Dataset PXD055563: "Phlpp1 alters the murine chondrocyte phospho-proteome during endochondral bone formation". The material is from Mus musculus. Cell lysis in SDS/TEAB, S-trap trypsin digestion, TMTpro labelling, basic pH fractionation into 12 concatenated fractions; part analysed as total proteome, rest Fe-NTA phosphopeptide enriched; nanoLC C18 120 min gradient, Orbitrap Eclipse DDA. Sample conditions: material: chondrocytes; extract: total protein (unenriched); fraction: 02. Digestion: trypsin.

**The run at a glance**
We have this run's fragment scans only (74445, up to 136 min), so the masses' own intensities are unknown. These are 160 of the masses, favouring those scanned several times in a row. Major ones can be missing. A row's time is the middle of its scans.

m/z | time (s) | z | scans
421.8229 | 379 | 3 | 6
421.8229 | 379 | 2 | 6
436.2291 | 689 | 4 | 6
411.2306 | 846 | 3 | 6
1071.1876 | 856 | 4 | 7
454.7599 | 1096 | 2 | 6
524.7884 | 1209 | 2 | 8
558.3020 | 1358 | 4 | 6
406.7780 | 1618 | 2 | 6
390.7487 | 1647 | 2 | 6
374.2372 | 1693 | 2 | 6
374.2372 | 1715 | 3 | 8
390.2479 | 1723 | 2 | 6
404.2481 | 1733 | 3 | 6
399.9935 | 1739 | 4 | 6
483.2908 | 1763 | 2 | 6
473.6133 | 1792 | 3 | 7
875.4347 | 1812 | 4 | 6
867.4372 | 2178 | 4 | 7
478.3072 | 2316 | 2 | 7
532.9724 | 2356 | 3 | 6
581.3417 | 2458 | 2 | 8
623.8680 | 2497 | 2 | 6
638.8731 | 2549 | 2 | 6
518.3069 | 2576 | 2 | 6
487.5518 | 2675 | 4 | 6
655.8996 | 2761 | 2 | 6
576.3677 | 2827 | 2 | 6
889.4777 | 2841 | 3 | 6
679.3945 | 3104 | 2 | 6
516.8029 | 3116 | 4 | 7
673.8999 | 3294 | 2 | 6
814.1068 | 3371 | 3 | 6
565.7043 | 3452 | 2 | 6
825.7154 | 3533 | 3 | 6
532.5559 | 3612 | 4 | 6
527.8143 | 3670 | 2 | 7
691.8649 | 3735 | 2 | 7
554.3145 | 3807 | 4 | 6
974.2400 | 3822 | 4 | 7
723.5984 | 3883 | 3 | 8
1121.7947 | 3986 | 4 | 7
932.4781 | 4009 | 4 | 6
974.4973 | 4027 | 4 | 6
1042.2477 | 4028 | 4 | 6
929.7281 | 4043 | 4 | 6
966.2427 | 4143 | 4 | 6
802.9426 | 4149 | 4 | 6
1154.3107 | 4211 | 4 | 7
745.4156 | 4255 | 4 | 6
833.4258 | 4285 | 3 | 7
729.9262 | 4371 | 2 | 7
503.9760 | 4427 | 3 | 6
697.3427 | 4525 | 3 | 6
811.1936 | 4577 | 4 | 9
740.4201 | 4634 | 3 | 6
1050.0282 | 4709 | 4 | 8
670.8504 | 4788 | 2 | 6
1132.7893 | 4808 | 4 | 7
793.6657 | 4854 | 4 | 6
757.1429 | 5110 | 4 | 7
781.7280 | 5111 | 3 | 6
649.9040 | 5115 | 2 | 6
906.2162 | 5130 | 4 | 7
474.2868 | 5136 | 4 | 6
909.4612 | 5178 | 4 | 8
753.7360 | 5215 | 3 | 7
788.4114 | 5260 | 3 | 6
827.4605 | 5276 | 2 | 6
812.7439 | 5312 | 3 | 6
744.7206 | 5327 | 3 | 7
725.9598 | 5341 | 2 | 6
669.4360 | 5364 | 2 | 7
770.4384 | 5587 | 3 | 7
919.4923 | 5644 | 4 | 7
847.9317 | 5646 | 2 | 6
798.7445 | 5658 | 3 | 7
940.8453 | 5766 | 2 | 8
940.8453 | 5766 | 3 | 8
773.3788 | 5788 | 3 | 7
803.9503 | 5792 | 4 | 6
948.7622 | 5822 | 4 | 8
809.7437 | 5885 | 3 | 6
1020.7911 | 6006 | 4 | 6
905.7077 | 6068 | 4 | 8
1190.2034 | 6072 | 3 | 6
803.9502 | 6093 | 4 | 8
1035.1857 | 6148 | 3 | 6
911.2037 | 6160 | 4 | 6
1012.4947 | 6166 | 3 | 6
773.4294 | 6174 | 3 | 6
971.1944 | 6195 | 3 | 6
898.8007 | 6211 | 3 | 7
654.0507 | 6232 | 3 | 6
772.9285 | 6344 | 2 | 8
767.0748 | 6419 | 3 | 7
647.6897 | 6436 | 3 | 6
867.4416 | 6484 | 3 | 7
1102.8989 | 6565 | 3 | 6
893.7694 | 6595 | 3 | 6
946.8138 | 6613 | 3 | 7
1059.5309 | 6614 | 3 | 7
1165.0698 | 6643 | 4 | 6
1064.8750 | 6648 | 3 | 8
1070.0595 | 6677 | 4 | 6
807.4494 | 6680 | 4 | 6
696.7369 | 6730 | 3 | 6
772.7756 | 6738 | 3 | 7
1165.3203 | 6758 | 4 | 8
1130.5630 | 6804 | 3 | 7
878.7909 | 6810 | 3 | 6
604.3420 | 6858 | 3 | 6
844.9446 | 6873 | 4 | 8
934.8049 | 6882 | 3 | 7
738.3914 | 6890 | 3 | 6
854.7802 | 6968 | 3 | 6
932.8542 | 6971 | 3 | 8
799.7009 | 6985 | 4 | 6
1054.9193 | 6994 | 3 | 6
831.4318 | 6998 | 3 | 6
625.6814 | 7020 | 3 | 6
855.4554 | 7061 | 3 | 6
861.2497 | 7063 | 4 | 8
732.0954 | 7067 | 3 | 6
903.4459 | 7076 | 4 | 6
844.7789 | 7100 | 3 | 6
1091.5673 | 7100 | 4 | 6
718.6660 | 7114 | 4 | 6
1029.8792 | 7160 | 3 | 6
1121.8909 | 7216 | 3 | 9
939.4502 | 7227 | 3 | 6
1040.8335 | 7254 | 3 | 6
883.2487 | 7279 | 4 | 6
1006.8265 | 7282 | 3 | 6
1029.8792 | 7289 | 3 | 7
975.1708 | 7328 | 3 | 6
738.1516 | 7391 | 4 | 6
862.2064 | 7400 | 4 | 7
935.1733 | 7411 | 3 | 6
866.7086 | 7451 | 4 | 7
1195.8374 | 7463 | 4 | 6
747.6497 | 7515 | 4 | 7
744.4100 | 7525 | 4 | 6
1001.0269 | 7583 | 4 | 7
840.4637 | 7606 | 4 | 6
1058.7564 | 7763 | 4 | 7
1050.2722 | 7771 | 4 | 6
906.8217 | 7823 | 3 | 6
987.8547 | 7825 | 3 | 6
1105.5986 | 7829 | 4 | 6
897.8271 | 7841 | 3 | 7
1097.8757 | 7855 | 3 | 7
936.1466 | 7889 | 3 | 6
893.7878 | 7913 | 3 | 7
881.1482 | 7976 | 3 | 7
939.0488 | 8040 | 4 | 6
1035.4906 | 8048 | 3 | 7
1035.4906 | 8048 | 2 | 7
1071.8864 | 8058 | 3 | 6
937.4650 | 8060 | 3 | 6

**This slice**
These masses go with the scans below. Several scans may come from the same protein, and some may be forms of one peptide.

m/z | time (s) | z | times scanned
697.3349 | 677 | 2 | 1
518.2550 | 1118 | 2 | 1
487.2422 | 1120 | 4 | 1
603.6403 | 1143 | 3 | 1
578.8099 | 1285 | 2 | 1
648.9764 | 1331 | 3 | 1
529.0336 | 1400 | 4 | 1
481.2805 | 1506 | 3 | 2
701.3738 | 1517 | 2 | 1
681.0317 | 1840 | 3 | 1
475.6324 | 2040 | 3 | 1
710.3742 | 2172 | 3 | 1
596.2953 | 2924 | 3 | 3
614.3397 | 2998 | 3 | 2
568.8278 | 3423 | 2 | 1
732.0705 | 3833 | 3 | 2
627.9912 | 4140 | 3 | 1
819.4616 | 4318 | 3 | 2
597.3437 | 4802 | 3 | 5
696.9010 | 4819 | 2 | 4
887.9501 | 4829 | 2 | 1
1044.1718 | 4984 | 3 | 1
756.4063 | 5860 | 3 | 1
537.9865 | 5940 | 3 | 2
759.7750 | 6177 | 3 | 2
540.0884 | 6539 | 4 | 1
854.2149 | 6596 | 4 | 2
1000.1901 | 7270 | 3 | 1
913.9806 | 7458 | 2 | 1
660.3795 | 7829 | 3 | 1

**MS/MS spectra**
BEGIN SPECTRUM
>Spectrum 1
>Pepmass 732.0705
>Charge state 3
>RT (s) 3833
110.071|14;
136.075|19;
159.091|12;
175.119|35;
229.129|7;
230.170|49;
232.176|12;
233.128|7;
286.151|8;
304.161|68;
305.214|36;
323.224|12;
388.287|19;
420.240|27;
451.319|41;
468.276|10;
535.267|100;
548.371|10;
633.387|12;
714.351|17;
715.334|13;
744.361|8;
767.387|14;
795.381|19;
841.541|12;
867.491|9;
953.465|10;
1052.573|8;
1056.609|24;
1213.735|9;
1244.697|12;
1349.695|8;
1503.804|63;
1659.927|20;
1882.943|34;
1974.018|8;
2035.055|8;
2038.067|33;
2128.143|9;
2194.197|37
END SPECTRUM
Matched peaks: y1 +K(tmtpro) (451.319); y5 (1213.735); y8 +PYW (1659.927); b1 +(tmtpro)-D (420.240); b2 +D (535.267); b4 +PY (795.381); a4 (767.387); precursor (2194.197); Y immonium (136.075); W immonium (159.091); intact tag (305.214)
Proposed peptides:
* (tmtpro)-DDPYWSENK(tmtpro)K(tmtpro) (0.99)
Protein: SAFB-like transcription modulator (Sltm, Q8CH25)

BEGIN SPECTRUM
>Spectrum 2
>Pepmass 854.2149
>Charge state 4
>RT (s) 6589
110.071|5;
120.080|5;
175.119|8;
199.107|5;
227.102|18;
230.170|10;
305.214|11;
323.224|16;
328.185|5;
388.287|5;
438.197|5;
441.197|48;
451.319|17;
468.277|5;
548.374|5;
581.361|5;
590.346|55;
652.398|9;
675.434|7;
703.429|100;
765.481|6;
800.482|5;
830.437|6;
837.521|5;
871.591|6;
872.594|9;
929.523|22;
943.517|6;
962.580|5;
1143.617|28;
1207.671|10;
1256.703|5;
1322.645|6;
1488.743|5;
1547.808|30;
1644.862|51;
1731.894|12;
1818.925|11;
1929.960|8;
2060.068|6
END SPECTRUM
Matched peaks: y1 +R (175.119); b3 +(tmtpro)-GLD (590.346); b4 +I (703.429); b5 +P (800.482); b6 +E (929.523); b8 +VD (1143.617); b9 +L (1256.703); a4 (675.434); internal-VDL (328.185); internal-PPQD (438.197); internal-PEVD (441.197); H immonium (110.071); intact tag (305.214)
Proposed peptides:
* (tmtpro)-GLDIPEVDLVIQSSPPQDVESYIHRSGR at M+3 (0.85)
Protein: ATP-dependent RNA helicase DDX50 (Ddx50, Q99MJ9)

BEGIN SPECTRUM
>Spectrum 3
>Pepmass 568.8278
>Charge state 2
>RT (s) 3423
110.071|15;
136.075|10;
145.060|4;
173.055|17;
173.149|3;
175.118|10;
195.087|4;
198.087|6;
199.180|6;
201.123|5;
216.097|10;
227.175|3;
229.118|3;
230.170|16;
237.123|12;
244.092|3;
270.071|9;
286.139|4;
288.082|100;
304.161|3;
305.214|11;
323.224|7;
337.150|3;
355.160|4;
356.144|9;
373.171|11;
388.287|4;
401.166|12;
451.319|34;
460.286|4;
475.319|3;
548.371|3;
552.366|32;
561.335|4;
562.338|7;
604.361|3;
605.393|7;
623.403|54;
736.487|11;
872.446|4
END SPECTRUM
Matched peaks: y1 +K(tmtpro) (451.319); y2 +T (552.366); y3 +A (623.403); y4 +I (736.487); b2 +DG (173.055); b3 +D (288.082); b4 +L (401.166); y3-H2O (605.393); b3-H2O (270.071); a2 (145.060); a4 (373.171); internal-LI-CO (199.180); internal-DL-CO (201.123); internal-LI (227.175); internal-DL (229.118); internal-GDL (286.139); intact tag (305.214)
Proposed peptides:
* DGDLIATK(tmtpro) (0.99)
Protein: Calumenin (Calu, O35887)

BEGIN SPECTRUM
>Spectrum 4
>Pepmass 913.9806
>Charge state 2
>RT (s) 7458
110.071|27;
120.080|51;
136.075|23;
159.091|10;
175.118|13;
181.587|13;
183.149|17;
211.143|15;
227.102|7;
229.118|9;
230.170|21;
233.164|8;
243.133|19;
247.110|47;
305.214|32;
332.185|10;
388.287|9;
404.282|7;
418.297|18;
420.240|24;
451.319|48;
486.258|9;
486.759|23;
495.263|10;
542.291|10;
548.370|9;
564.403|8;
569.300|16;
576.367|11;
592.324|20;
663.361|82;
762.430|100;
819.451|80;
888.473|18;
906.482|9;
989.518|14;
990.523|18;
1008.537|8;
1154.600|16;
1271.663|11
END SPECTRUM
Matched peaks: no assignments
Proposed peptides: none found

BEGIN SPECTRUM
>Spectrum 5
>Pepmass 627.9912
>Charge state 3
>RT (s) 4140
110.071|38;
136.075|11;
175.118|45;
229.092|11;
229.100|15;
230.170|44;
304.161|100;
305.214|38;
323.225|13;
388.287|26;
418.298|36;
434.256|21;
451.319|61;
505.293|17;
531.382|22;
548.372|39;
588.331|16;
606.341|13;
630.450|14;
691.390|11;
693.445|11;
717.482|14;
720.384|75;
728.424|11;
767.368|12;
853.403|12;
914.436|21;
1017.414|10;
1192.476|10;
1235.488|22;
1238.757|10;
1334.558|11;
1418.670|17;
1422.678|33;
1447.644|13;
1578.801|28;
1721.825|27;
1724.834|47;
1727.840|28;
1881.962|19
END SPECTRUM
Matched peaks: y1 +R (175.118); y2 +E (304.161); b1 +(tmtpro)-L (418.298); b2 +L (531.382); b3 +V (630.450); b4 +S (717.482); b11 (1578.801); y8-NH3 (1017.414); y10-NH3 (1235.488); y11-NH3 (1334.558); y12-NH3 (1447.644); precursor (1881.962); intact tag (305.214)
Proposed peptides:
* (tmtpro)-LLVSMC(cam)QGNRDER (0.99)
Protein: Annexin A7 (Anxa7, Q07076)

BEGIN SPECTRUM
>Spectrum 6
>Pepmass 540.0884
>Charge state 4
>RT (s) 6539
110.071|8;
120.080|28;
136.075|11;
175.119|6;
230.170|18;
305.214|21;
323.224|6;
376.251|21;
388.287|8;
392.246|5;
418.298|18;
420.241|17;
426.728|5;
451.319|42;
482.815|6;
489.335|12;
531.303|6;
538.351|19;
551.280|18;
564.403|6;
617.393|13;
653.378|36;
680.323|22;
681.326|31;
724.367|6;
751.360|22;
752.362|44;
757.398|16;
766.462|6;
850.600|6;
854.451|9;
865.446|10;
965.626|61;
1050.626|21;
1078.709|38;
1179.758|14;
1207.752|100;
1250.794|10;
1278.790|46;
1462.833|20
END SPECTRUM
Matched peaks: y1 +K(tmtpro) (451.319); y2 +S (538.351); y3 +N(deam) (653.378); y4 +L (766.462); b1 +(tmtpro)-L (418.298); b2 +K(tmtpro) (850.600); b3 +D (965.626); b4 +L (1078.709); b5 +E (1207.752); b6 +A (1278.790); a5 (1179.758); a6 (1250.794); intact tag (305.214)
Proposed peptides:
* (tmtpro)-LK(tmtpro)DLEALLN(deam)SK(tmtpro) (0.99)
Protein: Prelamin-A/C (Lmna, P48678)

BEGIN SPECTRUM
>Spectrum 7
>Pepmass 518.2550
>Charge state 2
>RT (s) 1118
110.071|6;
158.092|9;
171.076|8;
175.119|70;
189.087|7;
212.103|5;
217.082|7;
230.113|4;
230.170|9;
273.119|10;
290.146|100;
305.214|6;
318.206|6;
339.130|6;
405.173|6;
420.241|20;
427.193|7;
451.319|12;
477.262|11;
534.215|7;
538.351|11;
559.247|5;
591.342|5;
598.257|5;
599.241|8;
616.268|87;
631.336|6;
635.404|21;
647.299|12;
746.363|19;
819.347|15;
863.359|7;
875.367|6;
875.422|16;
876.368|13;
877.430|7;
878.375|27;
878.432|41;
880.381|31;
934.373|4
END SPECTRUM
Matched peaks: y1 +R (175.119); y2 +D (290.146); y3 +D (405.173); y5 +PG (559.247); y6 +G (616.268); b1 +(tmtpro)-D (420.241); b2 +G (477.262); b4 +PG (631.336); b5 +D (746.363); y1-NH3 (158.092); y2-NH3 (273.119); y6-H2O (598.257); y6-NH3 (599.241); internal-GPG (212.103); intact tag (305.214)
Proposed peptides:
* (tmtpro)-DGPGDDR (0.95)
Protein: Centrosomal protein of 170 kDa protein B (Cep170b, Q80U49)

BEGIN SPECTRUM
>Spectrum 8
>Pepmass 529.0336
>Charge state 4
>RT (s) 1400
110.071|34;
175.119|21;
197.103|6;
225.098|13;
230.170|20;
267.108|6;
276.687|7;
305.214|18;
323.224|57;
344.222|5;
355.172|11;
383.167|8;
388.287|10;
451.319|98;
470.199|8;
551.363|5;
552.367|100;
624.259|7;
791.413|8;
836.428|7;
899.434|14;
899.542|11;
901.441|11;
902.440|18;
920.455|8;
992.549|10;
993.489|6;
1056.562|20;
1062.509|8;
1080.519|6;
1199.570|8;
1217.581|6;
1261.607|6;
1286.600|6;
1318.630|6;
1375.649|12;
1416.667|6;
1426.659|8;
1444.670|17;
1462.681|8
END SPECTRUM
Matched peaks: y1 +K(tmtpro) (451.319); y2 +T (552.367); y2²⁺ (276.687); b10 (1261.607); b11 +G (1318.630); b12 +G (1375.649); b13 +S (1462.681); b13-H2O (1444.670); internal-SH-CO (197.103); internal-SH (225.098); H immonium (110.071); intact tag (305.214)
Proposed peptides:
* (tmtpro)-ASSHSSQSQGGGSVTK(tmtpro) (0.90)
Protein: Prelamin-A/C (Lmna, P48678)

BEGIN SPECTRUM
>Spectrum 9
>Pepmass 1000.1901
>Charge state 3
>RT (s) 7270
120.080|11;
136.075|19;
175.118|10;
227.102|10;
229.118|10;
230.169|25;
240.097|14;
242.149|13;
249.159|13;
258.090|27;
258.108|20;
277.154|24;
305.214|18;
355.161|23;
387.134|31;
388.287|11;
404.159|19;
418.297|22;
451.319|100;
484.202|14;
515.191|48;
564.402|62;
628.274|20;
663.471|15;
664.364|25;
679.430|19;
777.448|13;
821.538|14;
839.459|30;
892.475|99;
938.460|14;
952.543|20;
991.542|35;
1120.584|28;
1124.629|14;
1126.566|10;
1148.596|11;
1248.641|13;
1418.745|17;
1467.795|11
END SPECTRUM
Matched peaks: y1 +K(tmtpro) (451.319); y2 +I (564.402); y3 +D (679.430); y4 +C(cam) (839.459); y5 +L (952.543); y7 +TA (1124.629); b2 +YL (277.154); b7 (938.460); b9 +PI (1148.596); a2 (249.159); internal-QEP (355.161); internal-PC(cam)E (387.134); internal-PC(cam)EQ (515.191); internal-PC(cam)EQL (628.274); Y immonium (136.075); intact tag (305.214)
Proposed peptides:
* YLLQYQEPIPC(cam)EQLVTALC(cam)DIK(tmtpro) (0.90)
Protein: Proteasome subunit alpha type-4 (Psma4, Q9R1P0)

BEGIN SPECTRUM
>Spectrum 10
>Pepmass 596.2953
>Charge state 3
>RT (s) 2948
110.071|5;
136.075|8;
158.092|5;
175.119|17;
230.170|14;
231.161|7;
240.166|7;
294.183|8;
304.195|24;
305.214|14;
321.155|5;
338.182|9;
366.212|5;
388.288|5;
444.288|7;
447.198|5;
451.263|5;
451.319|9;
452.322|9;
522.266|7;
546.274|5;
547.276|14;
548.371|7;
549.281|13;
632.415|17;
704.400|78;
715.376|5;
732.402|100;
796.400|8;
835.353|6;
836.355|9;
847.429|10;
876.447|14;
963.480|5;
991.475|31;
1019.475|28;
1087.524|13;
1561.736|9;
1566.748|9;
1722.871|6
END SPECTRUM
Matched peaks: y1 +R (175.119); y2 +Y (338.182); y6 (796.400); b1²⁺ +(tmtpro)-R (231.161); b3 +QN(deam) (704.400); b5 +GD (876.447); b6 +D (991.475); y1-NH3 (158.092); y2-NH3 (321.155); y4-CH4SO (522.266); y6-CH4SO (732.402); y7-CH4SO (847.429); y9-CH4SO (1019.475); a6 (963.480); Y immonium (136.075); intact tag (305.214)
Proposed peptides:
* (tmtpro)-RQN(deam)GDDPLM(ox)TYR (0.98)
Protein: Prelamin-A/C (Lmna, P48678)

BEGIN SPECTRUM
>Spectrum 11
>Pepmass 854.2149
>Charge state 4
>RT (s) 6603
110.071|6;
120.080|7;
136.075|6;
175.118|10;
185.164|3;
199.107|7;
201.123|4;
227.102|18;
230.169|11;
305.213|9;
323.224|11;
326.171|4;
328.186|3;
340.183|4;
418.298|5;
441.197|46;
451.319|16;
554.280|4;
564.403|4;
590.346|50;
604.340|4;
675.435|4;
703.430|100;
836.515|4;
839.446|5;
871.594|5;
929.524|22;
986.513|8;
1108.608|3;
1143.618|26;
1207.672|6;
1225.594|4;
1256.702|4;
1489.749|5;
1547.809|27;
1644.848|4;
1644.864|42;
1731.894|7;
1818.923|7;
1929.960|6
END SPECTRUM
Matched peaks: y1 +R (175.118); b3 +(tmtpro)-GLD (590.346); b4 +I (703.430); b6 +PE (929.524); b8 +VD (1143.618); b9 +L (1256.702); a4 (675.435); internal-PE-CO (199.107); internal-PE (227.102); internal-DIP (326.171); internal-VDL (328.186); internal-IPE (340.183); internal-PEVD (441.197); internal-PEVDL (554.280); H immonium (110.071); Y immonium (136.075); intact tag (305.213)
Proposed peptides:
* (tmtpro)-GLDIPEVDLVIQSSPPQDVESYIHRSGR at M+3 (0.55)
Protein: ATP-dependent RNA helicase DDX50 (Ddx50, Q99MJ9), if the peptide is right

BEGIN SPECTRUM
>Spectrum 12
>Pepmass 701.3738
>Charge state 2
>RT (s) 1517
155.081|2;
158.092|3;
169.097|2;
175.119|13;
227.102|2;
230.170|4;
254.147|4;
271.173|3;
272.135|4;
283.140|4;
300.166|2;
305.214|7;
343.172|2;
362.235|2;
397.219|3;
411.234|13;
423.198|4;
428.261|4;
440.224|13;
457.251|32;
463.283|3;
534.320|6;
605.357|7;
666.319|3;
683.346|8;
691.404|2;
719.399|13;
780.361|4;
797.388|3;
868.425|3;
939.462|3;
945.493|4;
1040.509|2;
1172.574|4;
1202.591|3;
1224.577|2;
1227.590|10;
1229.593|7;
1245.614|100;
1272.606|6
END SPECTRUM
Matched peaks: y1 +R (175.119); y4 +PAN (457.251); y6 +PE (683.346); y7 +N (797.388); y8 +A (868.425); y9 +A (939.462); y10 +T (1040.509); b1 +(tmtpro)-G (362.235); b2 +T (463.283); b3 +A (534.320); b4 +A (605.357); b5 +N (719.399); b7 +PE (945.493); y1-NH3 (158.092); y2-NH3 (272.135); y3-NH3 (343.172); y4-NH3 (440.224); y6-NH3 (666.319); y7-NH3 (780.361); a5 (691.404); internal-PA (169.097); internal-PE (227.102); internal-ANP (283.140); intact tag (305.214)
Proposed peptides:
* (tmtpro)-GTAANPEPANR (0.99)
Protein: Centrosomal protein of 170 kDa protein B (Cep170b, Q80U49)

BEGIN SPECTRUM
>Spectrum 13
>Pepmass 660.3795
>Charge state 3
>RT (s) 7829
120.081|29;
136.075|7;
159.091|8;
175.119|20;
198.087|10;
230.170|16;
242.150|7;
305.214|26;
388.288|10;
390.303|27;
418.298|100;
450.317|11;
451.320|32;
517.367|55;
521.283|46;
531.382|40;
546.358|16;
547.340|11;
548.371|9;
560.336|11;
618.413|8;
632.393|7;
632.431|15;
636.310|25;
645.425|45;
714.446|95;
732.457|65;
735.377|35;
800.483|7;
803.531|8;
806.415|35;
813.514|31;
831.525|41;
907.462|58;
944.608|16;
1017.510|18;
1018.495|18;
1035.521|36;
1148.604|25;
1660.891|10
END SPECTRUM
Matched peaks: y1 +R (175.119); y4 +QFA (521.283); y5 +D (636.310); y6 +V (735.377); y7 +A (806.415); y8 +T (907.462); y9 +Q (1035.521); y10 +I (1148.604); b1 +(tmtpro)-I (418.298); b2 +V (517.367); b3 +Q (645.425); b4 +S (732.457); b5 +V (831.525); b6 +I (944.608); y9-H2O (1017.510); y9-NH3 (1018.495); b4-H2O (714.446); b5-H2O (813.514); a1 (390.303); a5 (803.531); internal-IQ (242.150); F immonium (120.081); intact tag (305.214)
Proposed peptides:
* (tmtpro)-IVQSVIQTAVDQFAR (0.99)
Protein: A-kinase anchor protein 12 (Akap12, Q9WTQ5)

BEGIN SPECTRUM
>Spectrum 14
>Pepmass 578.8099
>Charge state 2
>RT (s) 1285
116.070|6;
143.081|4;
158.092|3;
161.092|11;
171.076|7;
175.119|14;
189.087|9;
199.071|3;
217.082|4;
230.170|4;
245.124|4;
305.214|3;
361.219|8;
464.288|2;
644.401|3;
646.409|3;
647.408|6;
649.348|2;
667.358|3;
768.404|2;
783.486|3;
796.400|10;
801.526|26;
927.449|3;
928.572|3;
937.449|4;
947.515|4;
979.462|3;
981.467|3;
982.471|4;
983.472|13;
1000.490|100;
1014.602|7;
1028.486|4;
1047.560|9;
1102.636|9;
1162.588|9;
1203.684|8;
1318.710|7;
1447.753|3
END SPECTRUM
Matched peaks: y1 +R (175.119); y3 +VS (361.219); b4 (667.358); b5 +E (796.400); y1-NH3 (158.092); y2-NH3 (245.124); b4-H2O (649.348); a5 (768.404); intact tag (305.214)
Proposed peptides:
* (tmtpro)-SSSTEVSR (0.55)
Protein: SAFB-like transcription modulator (Sltm, Q8CH25), if the peptide is right

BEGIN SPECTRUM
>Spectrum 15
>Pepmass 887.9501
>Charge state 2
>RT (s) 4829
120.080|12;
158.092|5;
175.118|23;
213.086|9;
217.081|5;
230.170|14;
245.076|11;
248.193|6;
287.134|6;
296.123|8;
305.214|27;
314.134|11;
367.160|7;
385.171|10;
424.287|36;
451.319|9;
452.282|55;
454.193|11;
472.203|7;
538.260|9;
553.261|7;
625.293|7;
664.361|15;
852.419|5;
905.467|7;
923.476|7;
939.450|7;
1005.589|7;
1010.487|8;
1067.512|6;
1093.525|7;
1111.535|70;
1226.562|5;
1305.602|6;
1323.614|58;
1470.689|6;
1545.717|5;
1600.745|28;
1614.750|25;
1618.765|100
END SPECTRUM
Matched peaks: y1 +R (175.118); y4 +SFE (538.260); y5 +S (625.293); y7 +VQ (852.419); y8 +S (939.450); y9 +A (1010.487); y10 +T (1111.535); y11 +D (1226.562); y12 +P (1323.614); b1 +(tmtpro)-F (452.282); b3 +PD (664.361); b6 +TAS (923.476); y1-NH3 (158.092); y2-NH3 (287.134); y10-H2O (1093.525); y12-H2O (1305.602); b6-H2O (905.467); a1 (424.287); internal-PD (213.086); internal-DT (217.081); internal-PDT-H2O (296.123); internal-PDT (314.134); internal-PDTA (385.171); internal-PDTAS (472.203); F immonium (120.080); intact tag (305.214)
Proposed peptides:
* (tmtpro)-FPDTASVQSSFER (0.99)
Protein: SAFB-like transcription modulator (Sltm, Q8CH25)

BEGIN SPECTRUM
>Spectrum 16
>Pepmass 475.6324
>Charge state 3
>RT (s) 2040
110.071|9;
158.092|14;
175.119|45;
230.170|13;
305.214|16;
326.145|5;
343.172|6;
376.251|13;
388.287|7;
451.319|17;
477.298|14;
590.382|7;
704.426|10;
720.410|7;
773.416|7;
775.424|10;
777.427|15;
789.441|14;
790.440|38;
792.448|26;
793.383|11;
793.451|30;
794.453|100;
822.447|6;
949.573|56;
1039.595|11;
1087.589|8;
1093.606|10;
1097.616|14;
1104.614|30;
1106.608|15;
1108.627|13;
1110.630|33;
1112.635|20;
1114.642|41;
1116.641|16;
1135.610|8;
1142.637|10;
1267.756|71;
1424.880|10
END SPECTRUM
Matched peaks: y1 +R (175.119); y1-NH3 (158.092); y3-NH3 (343.172); precursor (1424.880); intact tag (305.214)
Proposed peptides:
* (tmtpro)-K(tmtpro)QLSGQR (0.60)
Protein: Four and a half LIM domains protein 2 (Fhl2, O70433), if the peptide is right

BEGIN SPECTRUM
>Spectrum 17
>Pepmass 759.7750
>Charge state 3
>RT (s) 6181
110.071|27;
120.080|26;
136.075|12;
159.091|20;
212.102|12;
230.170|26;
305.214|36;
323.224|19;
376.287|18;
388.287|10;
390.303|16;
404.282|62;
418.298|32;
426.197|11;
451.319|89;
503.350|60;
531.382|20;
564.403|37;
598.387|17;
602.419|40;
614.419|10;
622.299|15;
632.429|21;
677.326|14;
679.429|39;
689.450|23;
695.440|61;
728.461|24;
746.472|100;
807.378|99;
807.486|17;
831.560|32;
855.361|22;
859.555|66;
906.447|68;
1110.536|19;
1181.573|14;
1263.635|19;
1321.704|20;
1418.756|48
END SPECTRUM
Matched peaks: y1 +K(tmtpro) (451.319); y2 +L (564.403); y3 +D (679.429); y4 +Q (807.486); y9 (1321.704); y10 +P (1418.756); b1 +(tmtpro)-V (404.282); b2 +V (503.350); b3 +V (602.419); b4 +S (689.450); b5 +G (746.472); b6 +L (859.555); b5-H2O (728.461); a1 (376.287); a6 (831.560); internal-PPSGS (426.197); W immonium (159.091); intact tag (305.214)
Proposed peptides:
* (tmtpro)-VVVSGLPPSGSWQDLK(tmtpro) (0.99)
Protein: Serine/arginine-rich splicing factor 1 (Srsf1, Q6PDM2)
Likely co-fragmented peptide: (tmtpro)-DSDGQVFGALASEPFK(tmtpro) [z=3] - y2 (598.387); b3 (622.299); y3 (695.440); b5 (807.378); b6 (906.447); b8 (1110.536); b9 (1181.573)

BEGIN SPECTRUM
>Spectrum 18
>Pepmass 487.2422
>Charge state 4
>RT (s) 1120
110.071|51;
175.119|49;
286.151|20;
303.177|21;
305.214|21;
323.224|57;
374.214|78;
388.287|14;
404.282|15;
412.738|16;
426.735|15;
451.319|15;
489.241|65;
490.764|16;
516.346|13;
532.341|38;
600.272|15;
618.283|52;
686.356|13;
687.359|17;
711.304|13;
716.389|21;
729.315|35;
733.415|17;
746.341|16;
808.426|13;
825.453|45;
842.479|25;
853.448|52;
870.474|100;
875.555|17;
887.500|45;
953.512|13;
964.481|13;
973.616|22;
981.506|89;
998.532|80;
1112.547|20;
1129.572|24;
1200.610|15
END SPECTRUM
Matched peaks: y1 +R (175.119); y2 +Q (303.177); y3 +A (374.214); y4 +D (489.241); y5 +E (618.283); y6 +Q (746.341); b4 (733.415); b5 +H (870.474); b6 +Q (998.532); b7 +M (1129.572); b8 +A (1200.610); y2-NH3 (286.151); y5-H2O (600.272); y6-NH3 (729.315); b4-NH3 (716.389); b5-NH3 (853.448); b5-H2O²⁺ (426.735); b6-NH3 (981.506); b6-H2O²⁺ (490.764); b7-NH3 (1112.547); a5 (842.479); H immonium (110.071); intact tag (305.214)
Proposed peptides:
* (tmtpro)-QSVNHQMAQEDAQR (0.98)
Protein: Annexin A7 (Anxa7, Q07076)

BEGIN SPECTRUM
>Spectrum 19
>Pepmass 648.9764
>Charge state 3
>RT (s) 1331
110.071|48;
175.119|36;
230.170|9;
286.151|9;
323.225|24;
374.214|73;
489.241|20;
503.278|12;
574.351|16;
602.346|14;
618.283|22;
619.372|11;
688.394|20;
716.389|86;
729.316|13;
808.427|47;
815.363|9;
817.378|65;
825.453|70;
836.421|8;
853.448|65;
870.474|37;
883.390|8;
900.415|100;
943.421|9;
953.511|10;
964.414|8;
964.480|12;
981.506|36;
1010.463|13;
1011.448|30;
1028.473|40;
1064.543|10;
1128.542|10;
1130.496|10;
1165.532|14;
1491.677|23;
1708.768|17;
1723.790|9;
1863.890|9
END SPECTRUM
Matched peaks: no assignments
Proposed peptides: no confident match

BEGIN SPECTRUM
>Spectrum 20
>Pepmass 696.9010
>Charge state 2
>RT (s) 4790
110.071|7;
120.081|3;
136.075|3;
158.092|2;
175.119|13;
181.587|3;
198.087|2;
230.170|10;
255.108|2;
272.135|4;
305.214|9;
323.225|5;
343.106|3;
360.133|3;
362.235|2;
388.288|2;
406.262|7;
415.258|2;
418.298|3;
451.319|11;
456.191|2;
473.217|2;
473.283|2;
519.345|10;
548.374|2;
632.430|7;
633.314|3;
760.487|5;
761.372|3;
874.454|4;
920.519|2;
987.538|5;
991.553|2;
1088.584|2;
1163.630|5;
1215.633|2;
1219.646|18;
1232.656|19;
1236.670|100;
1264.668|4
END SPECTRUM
Matched peaks: y1 +R (175.119); y4 +ALN (473.283); y5 +C(cam) (633.314); y6 +Q (761.372); y7 +L (874.454); y8 +I (987.538); b1 +(tmtpro)-T (406.262); b2 +I (519.345); b3 +L (632.430); b4 +Q (760.487); b5 +C(cam) (920.519); b6 +A (991.553); y1-NH3 (158.092); y2-NH3 (272.135); internal-QC(cam)A (360.133); internal-LQC(cam)A (473.217); intact tag (305.214)
Proposed peptides:
* (tmtpro)-TILQC(cam)ALNR (0.99)
Protein: Annexin A7 (Anxa7, Q07076)

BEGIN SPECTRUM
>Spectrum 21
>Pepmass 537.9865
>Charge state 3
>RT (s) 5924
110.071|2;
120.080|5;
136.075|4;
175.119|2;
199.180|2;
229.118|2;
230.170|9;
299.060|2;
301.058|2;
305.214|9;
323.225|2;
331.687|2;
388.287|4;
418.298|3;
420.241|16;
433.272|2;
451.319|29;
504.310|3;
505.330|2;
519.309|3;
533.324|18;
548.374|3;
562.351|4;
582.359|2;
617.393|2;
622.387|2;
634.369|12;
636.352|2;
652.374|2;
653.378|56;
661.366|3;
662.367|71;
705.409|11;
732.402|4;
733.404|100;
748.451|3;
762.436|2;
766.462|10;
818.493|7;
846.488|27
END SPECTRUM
Against scan 6, this peptide measures about 545.39 Da lighter. Recurring here: scan 6's y1, y3 and y4. Shifted by that mass: that scan's b3 to 420.241 (b1 here), b4 to 533.324 (b2 here), b5 to 662.367 (b3 here), b6 to 733.404 (b4 here).
Matched peaks: y1 +K(tmtpro) (451.319); y3 +N(deam)S (653.378); y4 +L (766.462); b1 +(tmtpro)-D (420.241); b2 +L (533.324); b3 +E (662.367); b4 +A (733.404); b5 +L (846.488); y3-NH3 (636.352); y4-H2O (748.451); a2 (505.330); a3 (634.369); a4 (705.409); a5 (818.493); internal-LN(deam) (229.118); intact tag (305.214)
Proposed peptides:
* (tmtpro)-DLEALLN(deam)SK(tmtpro) (0.95)
Protein: Prelamin-A/C (Lmna, P48678)

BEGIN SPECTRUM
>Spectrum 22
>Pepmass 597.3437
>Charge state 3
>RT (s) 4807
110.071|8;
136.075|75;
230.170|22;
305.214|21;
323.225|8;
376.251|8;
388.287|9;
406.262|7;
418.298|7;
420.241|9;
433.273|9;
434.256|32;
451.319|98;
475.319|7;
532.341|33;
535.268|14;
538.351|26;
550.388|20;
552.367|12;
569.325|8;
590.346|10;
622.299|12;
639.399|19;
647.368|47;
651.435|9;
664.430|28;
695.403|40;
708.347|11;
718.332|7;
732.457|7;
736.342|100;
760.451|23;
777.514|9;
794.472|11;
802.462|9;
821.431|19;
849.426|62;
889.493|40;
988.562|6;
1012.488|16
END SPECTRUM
Matched peaks: y1 +K(tmtpro) (451.319); y2 +S (538.351); y3 +L (651.435); b2 +(tmtpro)-GA (433.273); b3 +V (532.341); b4 +Y (695.403); b5 +V (794.472); Y immonium (136.075); intact tag (305.214)
Proposed peptides:
* (tmtpro)-GAVYVSEELSK(tmtpro) (0.95)
Protein: A-kinase anchor protein 12 (Akap12, Q9WTQ5)
Likely co-fragmented peptide: (tmtpro)-DDSNLYINVK(tmtpro) [z=3] - b2 (535.268); y2 (550.388); b3 (622.299); y3 (664.430); b4 (736.342); y4 (777.514); b5 (849.426); b6 (1012.488)

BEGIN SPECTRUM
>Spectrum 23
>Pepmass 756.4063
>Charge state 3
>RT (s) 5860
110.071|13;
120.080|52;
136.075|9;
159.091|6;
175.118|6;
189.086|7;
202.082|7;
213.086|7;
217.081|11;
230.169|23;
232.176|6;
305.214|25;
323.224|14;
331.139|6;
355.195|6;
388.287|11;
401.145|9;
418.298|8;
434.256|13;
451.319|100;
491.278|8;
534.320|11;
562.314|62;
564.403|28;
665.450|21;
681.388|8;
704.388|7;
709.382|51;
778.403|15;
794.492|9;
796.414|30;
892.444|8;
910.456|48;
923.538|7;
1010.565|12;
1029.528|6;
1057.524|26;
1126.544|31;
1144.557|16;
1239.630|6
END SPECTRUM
Matched peaks: y1 +K(tmtpro) (451.319); y2 +I (564.403); y3 +T (665.450); y4 +E (794.492); y5 +E (923.538); y6 +S (1010.565); b1 +(tmtpro)-E (434.256); b2 +G (491.278); b3 +A (562.314); b4 +F (709.382); b5 +S (796.414); b6 +N (910.456); b7 +F (1057.524); b8 +S (1144.557); b5-H2O (778.403); b6-H2O (892.444); b8-H2O (1126.544); b9-H2O (1239.630); a3 (534.320); a4 (681.388); a7 (1029.528); internal-SE-CO (189.086); internal-SN (202.082); internal-SE (217.081); F immonium (120.080); intact tag (305.214)
Proposed peptides:
* (tmtpro)-EGAFSNFSISEETIK(tmtpro) (0.99)
Protein: ATP-dependent RNA helicase DDX50 (Ddx50, Q99MJ9)

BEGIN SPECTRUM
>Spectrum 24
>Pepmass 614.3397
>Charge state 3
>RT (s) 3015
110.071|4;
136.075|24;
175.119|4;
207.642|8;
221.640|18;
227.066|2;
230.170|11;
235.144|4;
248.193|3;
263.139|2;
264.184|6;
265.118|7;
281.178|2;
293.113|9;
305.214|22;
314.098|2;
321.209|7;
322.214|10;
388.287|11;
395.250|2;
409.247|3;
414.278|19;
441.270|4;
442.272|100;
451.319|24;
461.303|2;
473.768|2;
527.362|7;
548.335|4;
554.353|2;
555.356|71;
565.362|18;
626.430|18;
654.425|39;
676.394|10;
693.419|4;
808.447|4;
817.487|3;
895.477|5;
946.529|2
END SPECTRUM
Matched peaks: y1 +K(tmtpro) (451.319); y2 +N (565.362); y3 +Q (693.419); y4 +D (808.447); y5 +S (895.477); b1 +(tmtpro)-H (442.272); b1²⁺ (221.640); b2 +L (555.356); b3 +V (654.425); b4 +Y (817.487); b4²⁺ (409.247); b5 +E (946.529); b5²⁺ (473.768); y2-NH3 (548.335); y3-NH3 (676.394); a1 (414.278); a2 (527.362); a3 (626.430); internal-VY-CO (235.144); internal-VY (263.139); internal-YE-CO (265.118); internal-YE (293.113); H immonium (110.071); Y immonium (136.075); intact tag (305.214)
Proposed peptides:
* (tmtpro)-HLVYESDQNK(tmtpro) (0.99)
Protein: Calumenin (Calu, O35887)

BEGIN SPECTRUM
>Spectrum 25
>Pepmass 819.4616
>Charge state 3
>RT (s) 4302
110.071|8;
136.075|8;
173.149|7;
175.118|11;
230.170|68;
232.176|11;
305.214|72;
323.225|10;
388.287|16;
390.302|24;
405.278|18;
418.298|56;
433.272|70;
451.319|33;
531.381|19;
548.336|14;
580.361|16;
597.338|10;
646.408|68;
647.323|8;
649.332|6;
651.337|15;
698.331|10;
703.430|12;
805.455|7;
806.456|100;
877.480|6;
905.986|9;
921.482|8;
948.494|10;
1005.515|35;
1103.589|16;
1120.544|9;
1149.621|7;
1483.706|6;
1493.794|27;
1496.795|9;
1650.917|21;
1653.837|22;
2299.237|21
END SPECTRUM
Matched peaks: y1 +K(tmtpro) (451.319); y2 +E (580.361); y4 +PE (806.456); y5 +D (921.482); y10²⁺ (877.480); y11²⁺ +G (905.986); b1 +(tmtpro)-L (418.298); b2 +L (531.381); b3 +D (646.408); b4 +G (703.430); b8 (1103.589); b10 +K(tmtpro)D (1650.917); a1 (390.302); internal-DK(tmtpro) (548.336); internal-PSTDK(tmtpro)D (948.494); intact tag (305.214)
Proposed peptides:
* (tmtpro)-LLDGPSTDK(tmtpro)DPEEK(tmtpro) (0.99)
Protein: Transcription elongation factor A protein 1 (Tcea1, P10711)

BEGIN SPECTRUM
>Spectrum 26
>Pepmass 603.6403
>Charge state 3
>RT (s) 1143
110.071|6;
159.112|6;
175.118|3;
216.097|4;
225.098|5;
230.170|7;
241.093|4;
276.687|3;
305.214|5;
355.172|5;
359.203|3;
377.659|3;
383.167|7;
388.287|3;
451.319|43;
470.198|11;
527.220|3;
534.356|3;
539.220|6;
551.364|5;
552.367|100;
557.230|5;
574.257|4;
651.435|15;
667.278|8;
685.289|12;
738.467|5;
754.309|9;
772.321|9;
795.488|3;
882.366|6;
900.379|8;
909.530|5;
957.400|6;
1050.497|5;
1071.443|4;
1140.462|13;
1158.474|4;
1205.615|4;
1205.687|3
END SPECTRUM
Against scan 8, this peptide measures about 304.21 Da lighter. Recurring here: that scan's y1, y2 and y2²⁺. Moved by the same mass: that scan's b10 to 957.400, b12 to 1071.443, b13 to 1158.474.
Matched peaks: y1 +K(tmtpro) (451.319); y2 +T (552.367); y2²⁺ (276.687); y3 +V (651.435); y4 +S (738.467); y5 +G (795.488); y7 +GG (909.530); b4 (383.167); b5 +S (470.198); b6 +S (557.230); b7 +Q (685.289); b8 +S (772.321); b9 +Q (900.379); b10 +G (957.400); b12 +GG (1071.443); b13 +S (1158.474); y2-H2O (534.356); b6-H2O (539.220); b7-H2O (667.278); b8-H2O (754.309); b8-H2O²⁺ (377.659); b9-H2O (882.366); b12-H2O²⁺ (527.220); b13-H2O (1140.462); a4 (355.172); internal-SQ (216.097); internal-SH (225.098); H immonium (110.071); intact tag (305.214)
Proposed peptides:
* ASSHSSQSQGGGSVTK(tmtpro) (0.99)
Protein: Prelamin-A/C (Lmna, P48678)

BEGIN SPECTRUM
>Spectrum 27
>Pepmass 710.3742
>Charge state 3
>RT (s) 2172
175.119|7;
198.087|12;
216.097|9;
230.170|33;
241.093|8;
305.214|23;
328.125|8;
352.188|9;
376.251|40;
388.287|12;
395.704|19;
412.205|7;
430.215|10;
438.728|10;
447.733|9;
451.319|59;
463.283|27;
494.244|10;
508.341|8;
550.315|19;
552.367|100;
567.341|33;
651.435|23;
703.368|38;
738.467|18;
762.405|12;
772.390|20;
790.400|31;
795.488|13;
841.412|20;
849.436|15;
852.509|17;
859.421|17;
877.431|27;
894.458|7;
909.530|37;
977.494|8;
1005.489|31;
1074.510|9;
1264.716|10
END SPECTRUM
Against scan 26, the neutral mass is about 320.20 Da heavier. Shared peaks include scan 26's y1, y2, y3, y4, y5 and y7. Moved by the same mass: scan 26's b4 to 703.368, b5 to 790.400, b6 to 877.431, b7 to 1005.489.
Matched peaks: y1 +K(tmtpro) (451.319); y2 +T (552.367); y3 +V (651.435); y4 +S (738.467); y5 +G (795.488); y6 +G (852.509); y7 +G (909.530); b1 +(tmtpro)-A (376.251); b2 +S (463.283); b3 +S (550.315); b4 +H(ox) (703.368); b4²⁺ (352.188); b5 +S (790.400); b5²⁺ (395.704); b6 +S (877.431); b7 +Q (1005.489); b5-H2O (772.390); b6-H2O (859.421); b6-H2O²⁺ (430.215); b7-H2O²⁺ (494.244); b8-H2O (1074.510); a5 (762.405); a6 (849.436); a7 (977.494); internal-SQ-H2O (198.087); internal-SQ (216.097); internal-SH(ox) (241.093); internal-SSH(ox) (328.125); intact tag (305.214)
Proposed peptides:
* (tmtpro)-ASSH(ox)SSQSQGGGSVTK(tmtpro) (0.90)
Protein: Prelamin-A/C (Lmna, P48678)

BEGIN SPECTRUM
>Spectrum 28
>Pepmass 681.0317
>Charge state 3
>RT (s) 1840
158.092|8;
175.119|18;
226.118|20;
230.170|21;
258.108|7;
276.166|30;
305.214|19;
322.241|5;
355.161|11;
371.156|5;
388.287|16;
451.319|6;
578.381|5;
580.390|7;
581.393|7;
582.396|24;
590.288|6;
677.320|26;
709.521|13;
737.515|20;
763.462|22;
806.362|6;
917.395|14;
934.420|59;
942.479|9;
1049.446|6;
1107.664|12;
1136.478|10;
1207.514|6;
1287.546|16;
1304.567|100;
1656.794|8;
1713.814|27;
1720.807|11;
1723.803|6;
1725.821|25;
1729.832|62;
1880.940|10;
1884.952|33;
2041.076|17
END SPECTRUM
Matched peaks: y1 +R (175.119); y2 +T (276.166); y5 +GQE (590.288); y6 +S (677.320); y7 +E (806.362); y8 +Q (934.420); y9 +D (1049.446); y10 +S (1136.478); y11 +A (1207.514); y12 +P (1304.567); b1 +(tmtpro)-K(tmtpro) (737.515); b5 (1107.664); y1-NH3 (158.092); y8-NH3 (917.395); y12-NH3 (1287.546); a1 (709.521); precursor (2041.076); internal-QE (258.108); internal-PASD (371.156); intact tag (305.214)
Proposed peptides:
* (tmtpro)-K(tmtpro)PASDQESGQETR (0.99)
Protein: DNA-binding protein SMUBP-2 (Ighmbp2, P40694)

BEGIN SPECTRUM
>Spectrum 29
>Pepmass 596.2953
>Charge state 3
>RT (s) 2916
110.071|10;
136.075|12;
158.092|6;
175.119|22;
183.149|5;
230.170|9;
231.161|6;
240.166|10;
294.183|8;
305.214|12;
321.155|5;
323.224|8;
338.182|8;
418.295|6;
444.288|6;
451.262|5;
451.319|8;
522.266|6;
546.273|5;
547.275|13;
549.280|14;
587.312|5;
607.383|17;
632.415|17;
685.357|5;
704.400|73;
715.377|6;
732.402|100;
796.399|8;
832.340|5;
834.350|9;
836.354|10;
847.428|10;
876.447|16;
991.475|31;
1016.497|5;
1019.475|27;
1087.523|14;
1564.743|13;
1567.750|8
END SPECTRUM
Same precursor as scan 10. Shared peaks include that scan's b1²⁺, b3, b5, b6, y1, y2 and y6.
Matched peaks: y1 +R (175.119); y2 +Y (338.182); y6 (796.399); b1²⁺ +(tmtpro)-R (231.161); b3 +QN(deam) (704.400); b5 +GD (876.447); b6 +D (991.475); y1-NH3 (158.092); y2-NH3 (321.155); y4-CH4SO (522.266); y6-CH4SO (732.402); y7-CH4SO (847.428); y9-CH4SO (1019.475); Y immonium (136.075); intact tag (305.214)
Proposed peptides:
* (tmtpro)-RQN(deam)GDDPLM(ox)TYR (0.98)
Protein: Prelamin-A/C (Lmna, P48678)

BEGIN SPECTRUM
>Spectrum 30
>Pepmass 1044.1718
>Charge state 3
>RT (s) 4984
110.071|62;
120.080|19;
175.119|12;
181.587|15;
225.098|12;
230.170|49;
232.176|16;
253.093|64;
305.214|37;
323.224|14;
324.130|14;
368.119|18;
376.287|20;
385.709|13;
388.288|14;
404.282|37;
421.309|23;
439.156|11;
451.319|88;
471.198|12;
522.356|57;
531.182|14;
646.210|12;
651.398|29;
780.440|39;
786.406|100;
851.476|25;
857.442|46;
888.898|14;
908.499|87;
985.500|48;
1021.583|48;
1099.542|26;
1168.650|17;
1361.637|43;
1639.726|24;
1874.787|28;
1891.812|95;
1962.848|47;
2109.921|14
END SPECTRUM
Matched peaks: y1 +K(tmtpro) (451.319); y2 +A (522.356); y3 +E (651.398); y4 +E (780.440); y5 +A (851.476); y6 +G (908.499); y7 +L (1021.583); y8 +F (1168.650); b1 +(tmtpro)-V (404.282); b4 +H(ox)ND (786.406); b5 +A (857.442); b6 +Q (985.500); b7 +N (1099.542); b9 +FD (1361.637); b11 +YD (1639.726); b12²⁺ +H (888.898); b13 +D (1891.812); b14 +A (1962.848); b15 +F (2109.921); b13-NH3 (1874.787); a1 (376.287); internal-DH-CO (225.098); internal-DH (253.093); internal-HDA (324.130); internal-DHD (368.119); internal-DHDA (439.156); internal-HDAF (471.198); internal-DYDH (531.182); H immonium (110.071); F immonium (120.080); intact tag (305.214)
Proposed peptides:
* (tmtpro)-VH(ox)NDAQNFDYDHDAFLGAEEAK(tmtpro) (0.70)
Protein: Calumenin (Calu, O35887), if the peptide is right

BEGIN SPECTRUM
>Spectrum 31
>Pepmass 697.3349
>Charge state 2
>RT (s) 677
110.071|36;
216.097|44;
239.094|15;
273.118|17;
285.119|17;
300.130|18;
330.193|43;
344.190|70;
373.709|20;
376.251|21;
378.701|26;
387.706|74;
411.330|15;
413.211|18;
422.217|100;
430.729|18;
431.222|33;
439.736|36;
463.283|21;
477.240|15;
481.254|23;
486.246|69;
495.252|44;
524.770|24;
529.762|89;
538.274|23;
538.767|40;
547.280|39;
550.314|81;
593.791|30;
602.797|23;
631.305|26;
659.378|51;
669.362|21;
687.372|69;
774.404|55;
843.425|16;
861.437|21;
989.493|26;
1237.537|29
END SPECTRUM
Compared with scan 27, this peptide measures about 735.45 Da lighter. Shared peaks include scan 27's b1, b2 and b3.
Matched peaks: b1 +(tmtpro)-A (376.251); b2 +S (463.283); b3 +S (550.314); b4 +H (687.372); b5 +S (774.404); b6 +S (861.437); b6²⁺ (431.222); b7 +Q (989.493); b7²⁺ (495.252); b8²⁺ +S (538.767); b9²⁺ +Q (602.797); b10²⁺ +G (631.305); y4-H2O (300.130); b4-H2O (669.362); b6-H2O (843.425); b6-H2O²⁺ (422.217); b7-H2O²⁺ (486.246); b8-H2O²⁺ (529.762); b9-H2O²⁺ (593.791); a4 (659.378); internal-SQ (216.097); internal-SQG (273.118); H immonium (110.071)
Proposed peptides:
* (tmtpro)-ASSHSSQSQGGG (0.99)
Protein: Prelamin-A/C (Lmna, P48678)

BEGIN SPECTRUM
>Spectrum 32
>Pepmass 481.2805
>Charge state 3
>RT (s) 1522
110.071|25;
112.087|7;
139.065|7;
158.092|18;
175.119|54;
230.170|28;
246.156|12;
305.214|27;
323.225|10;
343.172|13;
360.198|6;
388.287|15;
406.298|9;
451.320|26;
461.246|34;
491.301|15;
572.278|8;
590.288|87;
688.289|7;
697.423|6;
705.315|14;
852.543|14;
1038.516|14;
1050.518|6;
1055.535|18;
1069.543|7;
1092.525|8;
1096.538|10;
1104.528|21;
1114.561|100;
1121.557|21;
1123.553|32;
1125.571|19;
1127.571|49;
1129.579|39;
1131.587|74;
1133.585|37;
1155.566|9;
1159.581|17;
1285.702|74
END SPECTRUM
Matched peaks: y1 +R (175.119); y2 +A (246.156); y3 +N (360.198); y4 +T (461.246); y5 +E (590.288); y6 +D (705.315); b2 +(tmtpro)-K(tmtpro)D (852.543); b3²⁺ +E (491.301); y1-NH3 (158.092); y3-NH3 (343.172); y5-H2O (572.278); y6-NH3 (688.289); R-NH3 immonium (112.087); intact tag (305.214)
Proposed peptides:
* (tmtpro)-K(tmtpro)DETNAR (0.99)
Protein: Transcription elongation factor A protein 1 (Tcea1, P10711)

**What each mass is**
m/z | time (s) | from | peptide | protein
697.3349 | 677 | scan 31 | (tmtpro)-ASSHSSQSQGGG | Lmna
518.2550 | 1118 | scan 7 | (tmtpro)-DGPGDDR | Cep170b
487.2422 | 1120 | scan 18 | (tmtpro)-QSVNHQMAQEDAQR | Anxa7
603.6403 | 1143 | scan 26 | ASSHSSQSQGGGSVTK(tmtpro) | Lmna
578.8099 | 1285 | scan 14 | (tmtpro)-SSSTEVSR (uncertain) | Sltm, if the peptide is right
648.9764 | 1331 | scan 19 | no label | -
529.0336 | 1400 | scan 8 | (tmtpro)-ASSHSSQSQGGGSVTK(tmtpro) | Lmna
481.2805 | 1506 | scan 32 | (tmtpro)-K(tmtpro)DETNAR | Tcea1
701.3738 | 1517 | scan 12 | (tmtpro)-GTAANPEPANR | Cep170b
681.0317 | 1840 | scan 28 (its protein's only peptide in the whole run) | (tmtpro)-K(tmtpro)PASDQESGQETR | Ighmbp2 (rests on one peptide)
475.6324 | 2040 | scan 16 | (tmtpro)-K(tmtpro)QLSGQR (uncertain) | Fhl2, if the peptide is right
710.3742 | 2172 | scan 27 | (tmtpro)-ASSH(ox)SSQSQGGGSVTK(tmtpro) | Lmna
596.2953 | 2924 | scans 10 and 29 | (tmtpro)-RQN(deam)GDDPLM(ox)TYR | Lmna
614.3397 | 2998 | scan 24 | (tmtpro)-HLVYESDQNK(tmtpro) | Calu
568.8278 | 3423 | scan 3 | DGDLIATK(tmtpro) | Calu
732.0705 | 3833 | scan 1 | (tmtpro)-DDPYWSENK(tmtpro)K(tmtpro) | Sltm
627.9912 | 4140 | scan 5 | (tmtpro)-LLVSMC(cam)QGNRDER | Anxa7
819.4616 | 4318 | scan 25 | (tmtpro)-LLDGPSTDK(tmtpro)DPEEK(tmtpro) | Tcea1
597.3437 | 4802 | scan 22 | (tmtpro)-GAVYVSEELSK(tmtpro) | Akap12
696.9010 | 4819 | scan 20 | (tmtpro)-TILQC(cam)ALNR | Anxa7
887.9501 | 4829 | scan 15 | (tmtpro)-FPDTASVQSSFER | Sltm
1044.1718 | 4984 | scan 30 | (tmtpro)-VH(ox)NDAQNFDYDHDAFLGAEEAK(tmtpro) (uncertain) | Calu, if the peptide is right
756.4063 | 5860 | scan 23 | (tmtpro)-EGAFSNFSISEETIK(tmtpro) | Ddx50
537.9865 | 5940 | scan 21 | (tmtpro)-DLEALLN(deam)SK(tmtpro) | Lmna
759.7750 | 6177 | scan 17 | (tmtpro)-VVVSGLPPSGSWQDLK(tmtpro) | Srsf1
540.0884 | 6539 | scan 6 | (tmtpro)-LK(tmtpro)DLEALLN(deam)SK(tmtpro) | Lmna
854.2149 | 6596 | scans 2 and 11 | (tmtpro)-GLDIPEVDLVIQSSPPQDVESYIHRSGR at M+3 | Ddx50
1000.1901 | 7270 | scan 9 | YLLQYQEPIPC(cam)EQLVTALC(cam)DIK(tmtpro) | Psma4
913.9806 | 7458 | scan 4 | no label | -
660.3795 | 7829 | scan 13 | (tmtpro)-IVQSVIQTAVDQFAR | Akap12

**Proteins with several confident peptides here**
- Scans 1 and 15: 2 peptides of SAFB-like transcription modulator (Sltm, Q8CH25). These scans cover residues 736-745 and 777-789 of its 1031 residues. Scan 14 may belong here too.
- Scans 2 and 23: 2 peptides of ATP-dependent RNA helicase DDX50 (Ddx50, Q99MJ9). These scans cover residues 133-147 and 448-475 of its 734 residues. Scan 11 may belong here too.
- Scans 3 and 24: 2 peptides of Calumenin (Calu, O35887). These scans cover residues 166-173 and 272-281 of its 315 residues. Scan 30 may belong here too.
- Scans 5, 18 and 20: 3 peptides of Annexin A7 (Anxa7, Q07076). These scans cover residues 297-323 and 384-392 of its 463 residues.
- Scans 6, 8, 10, 21, 26, 27, 29 and 31: 5 peptides of Prelamin-A/C (Lmna, P48678). These scans cover residues 134-144, 402-417 and 471-482 of its 665 residues.
- Scans 7 and 12: 2 peptides of Centrosomal protein of 170 kDa protein B (Cep170b, Q80U49). These scans cover residues 329-335 and 1132-1142 of its 1574 residues.
- Scans 13 and 22: 2 peptides of A-kinase anchor protein 12 (Akap12, Q9WTQ5). These scans cover residues 856-866 and 1509-1523 of its 1684 residues.
- Scans 25 and 32: 2 peptides of Transcription elongation factor A protein 1 (Tcea1, P10711). These scans cover residues 76-89 and 117-123 of its 301 residues.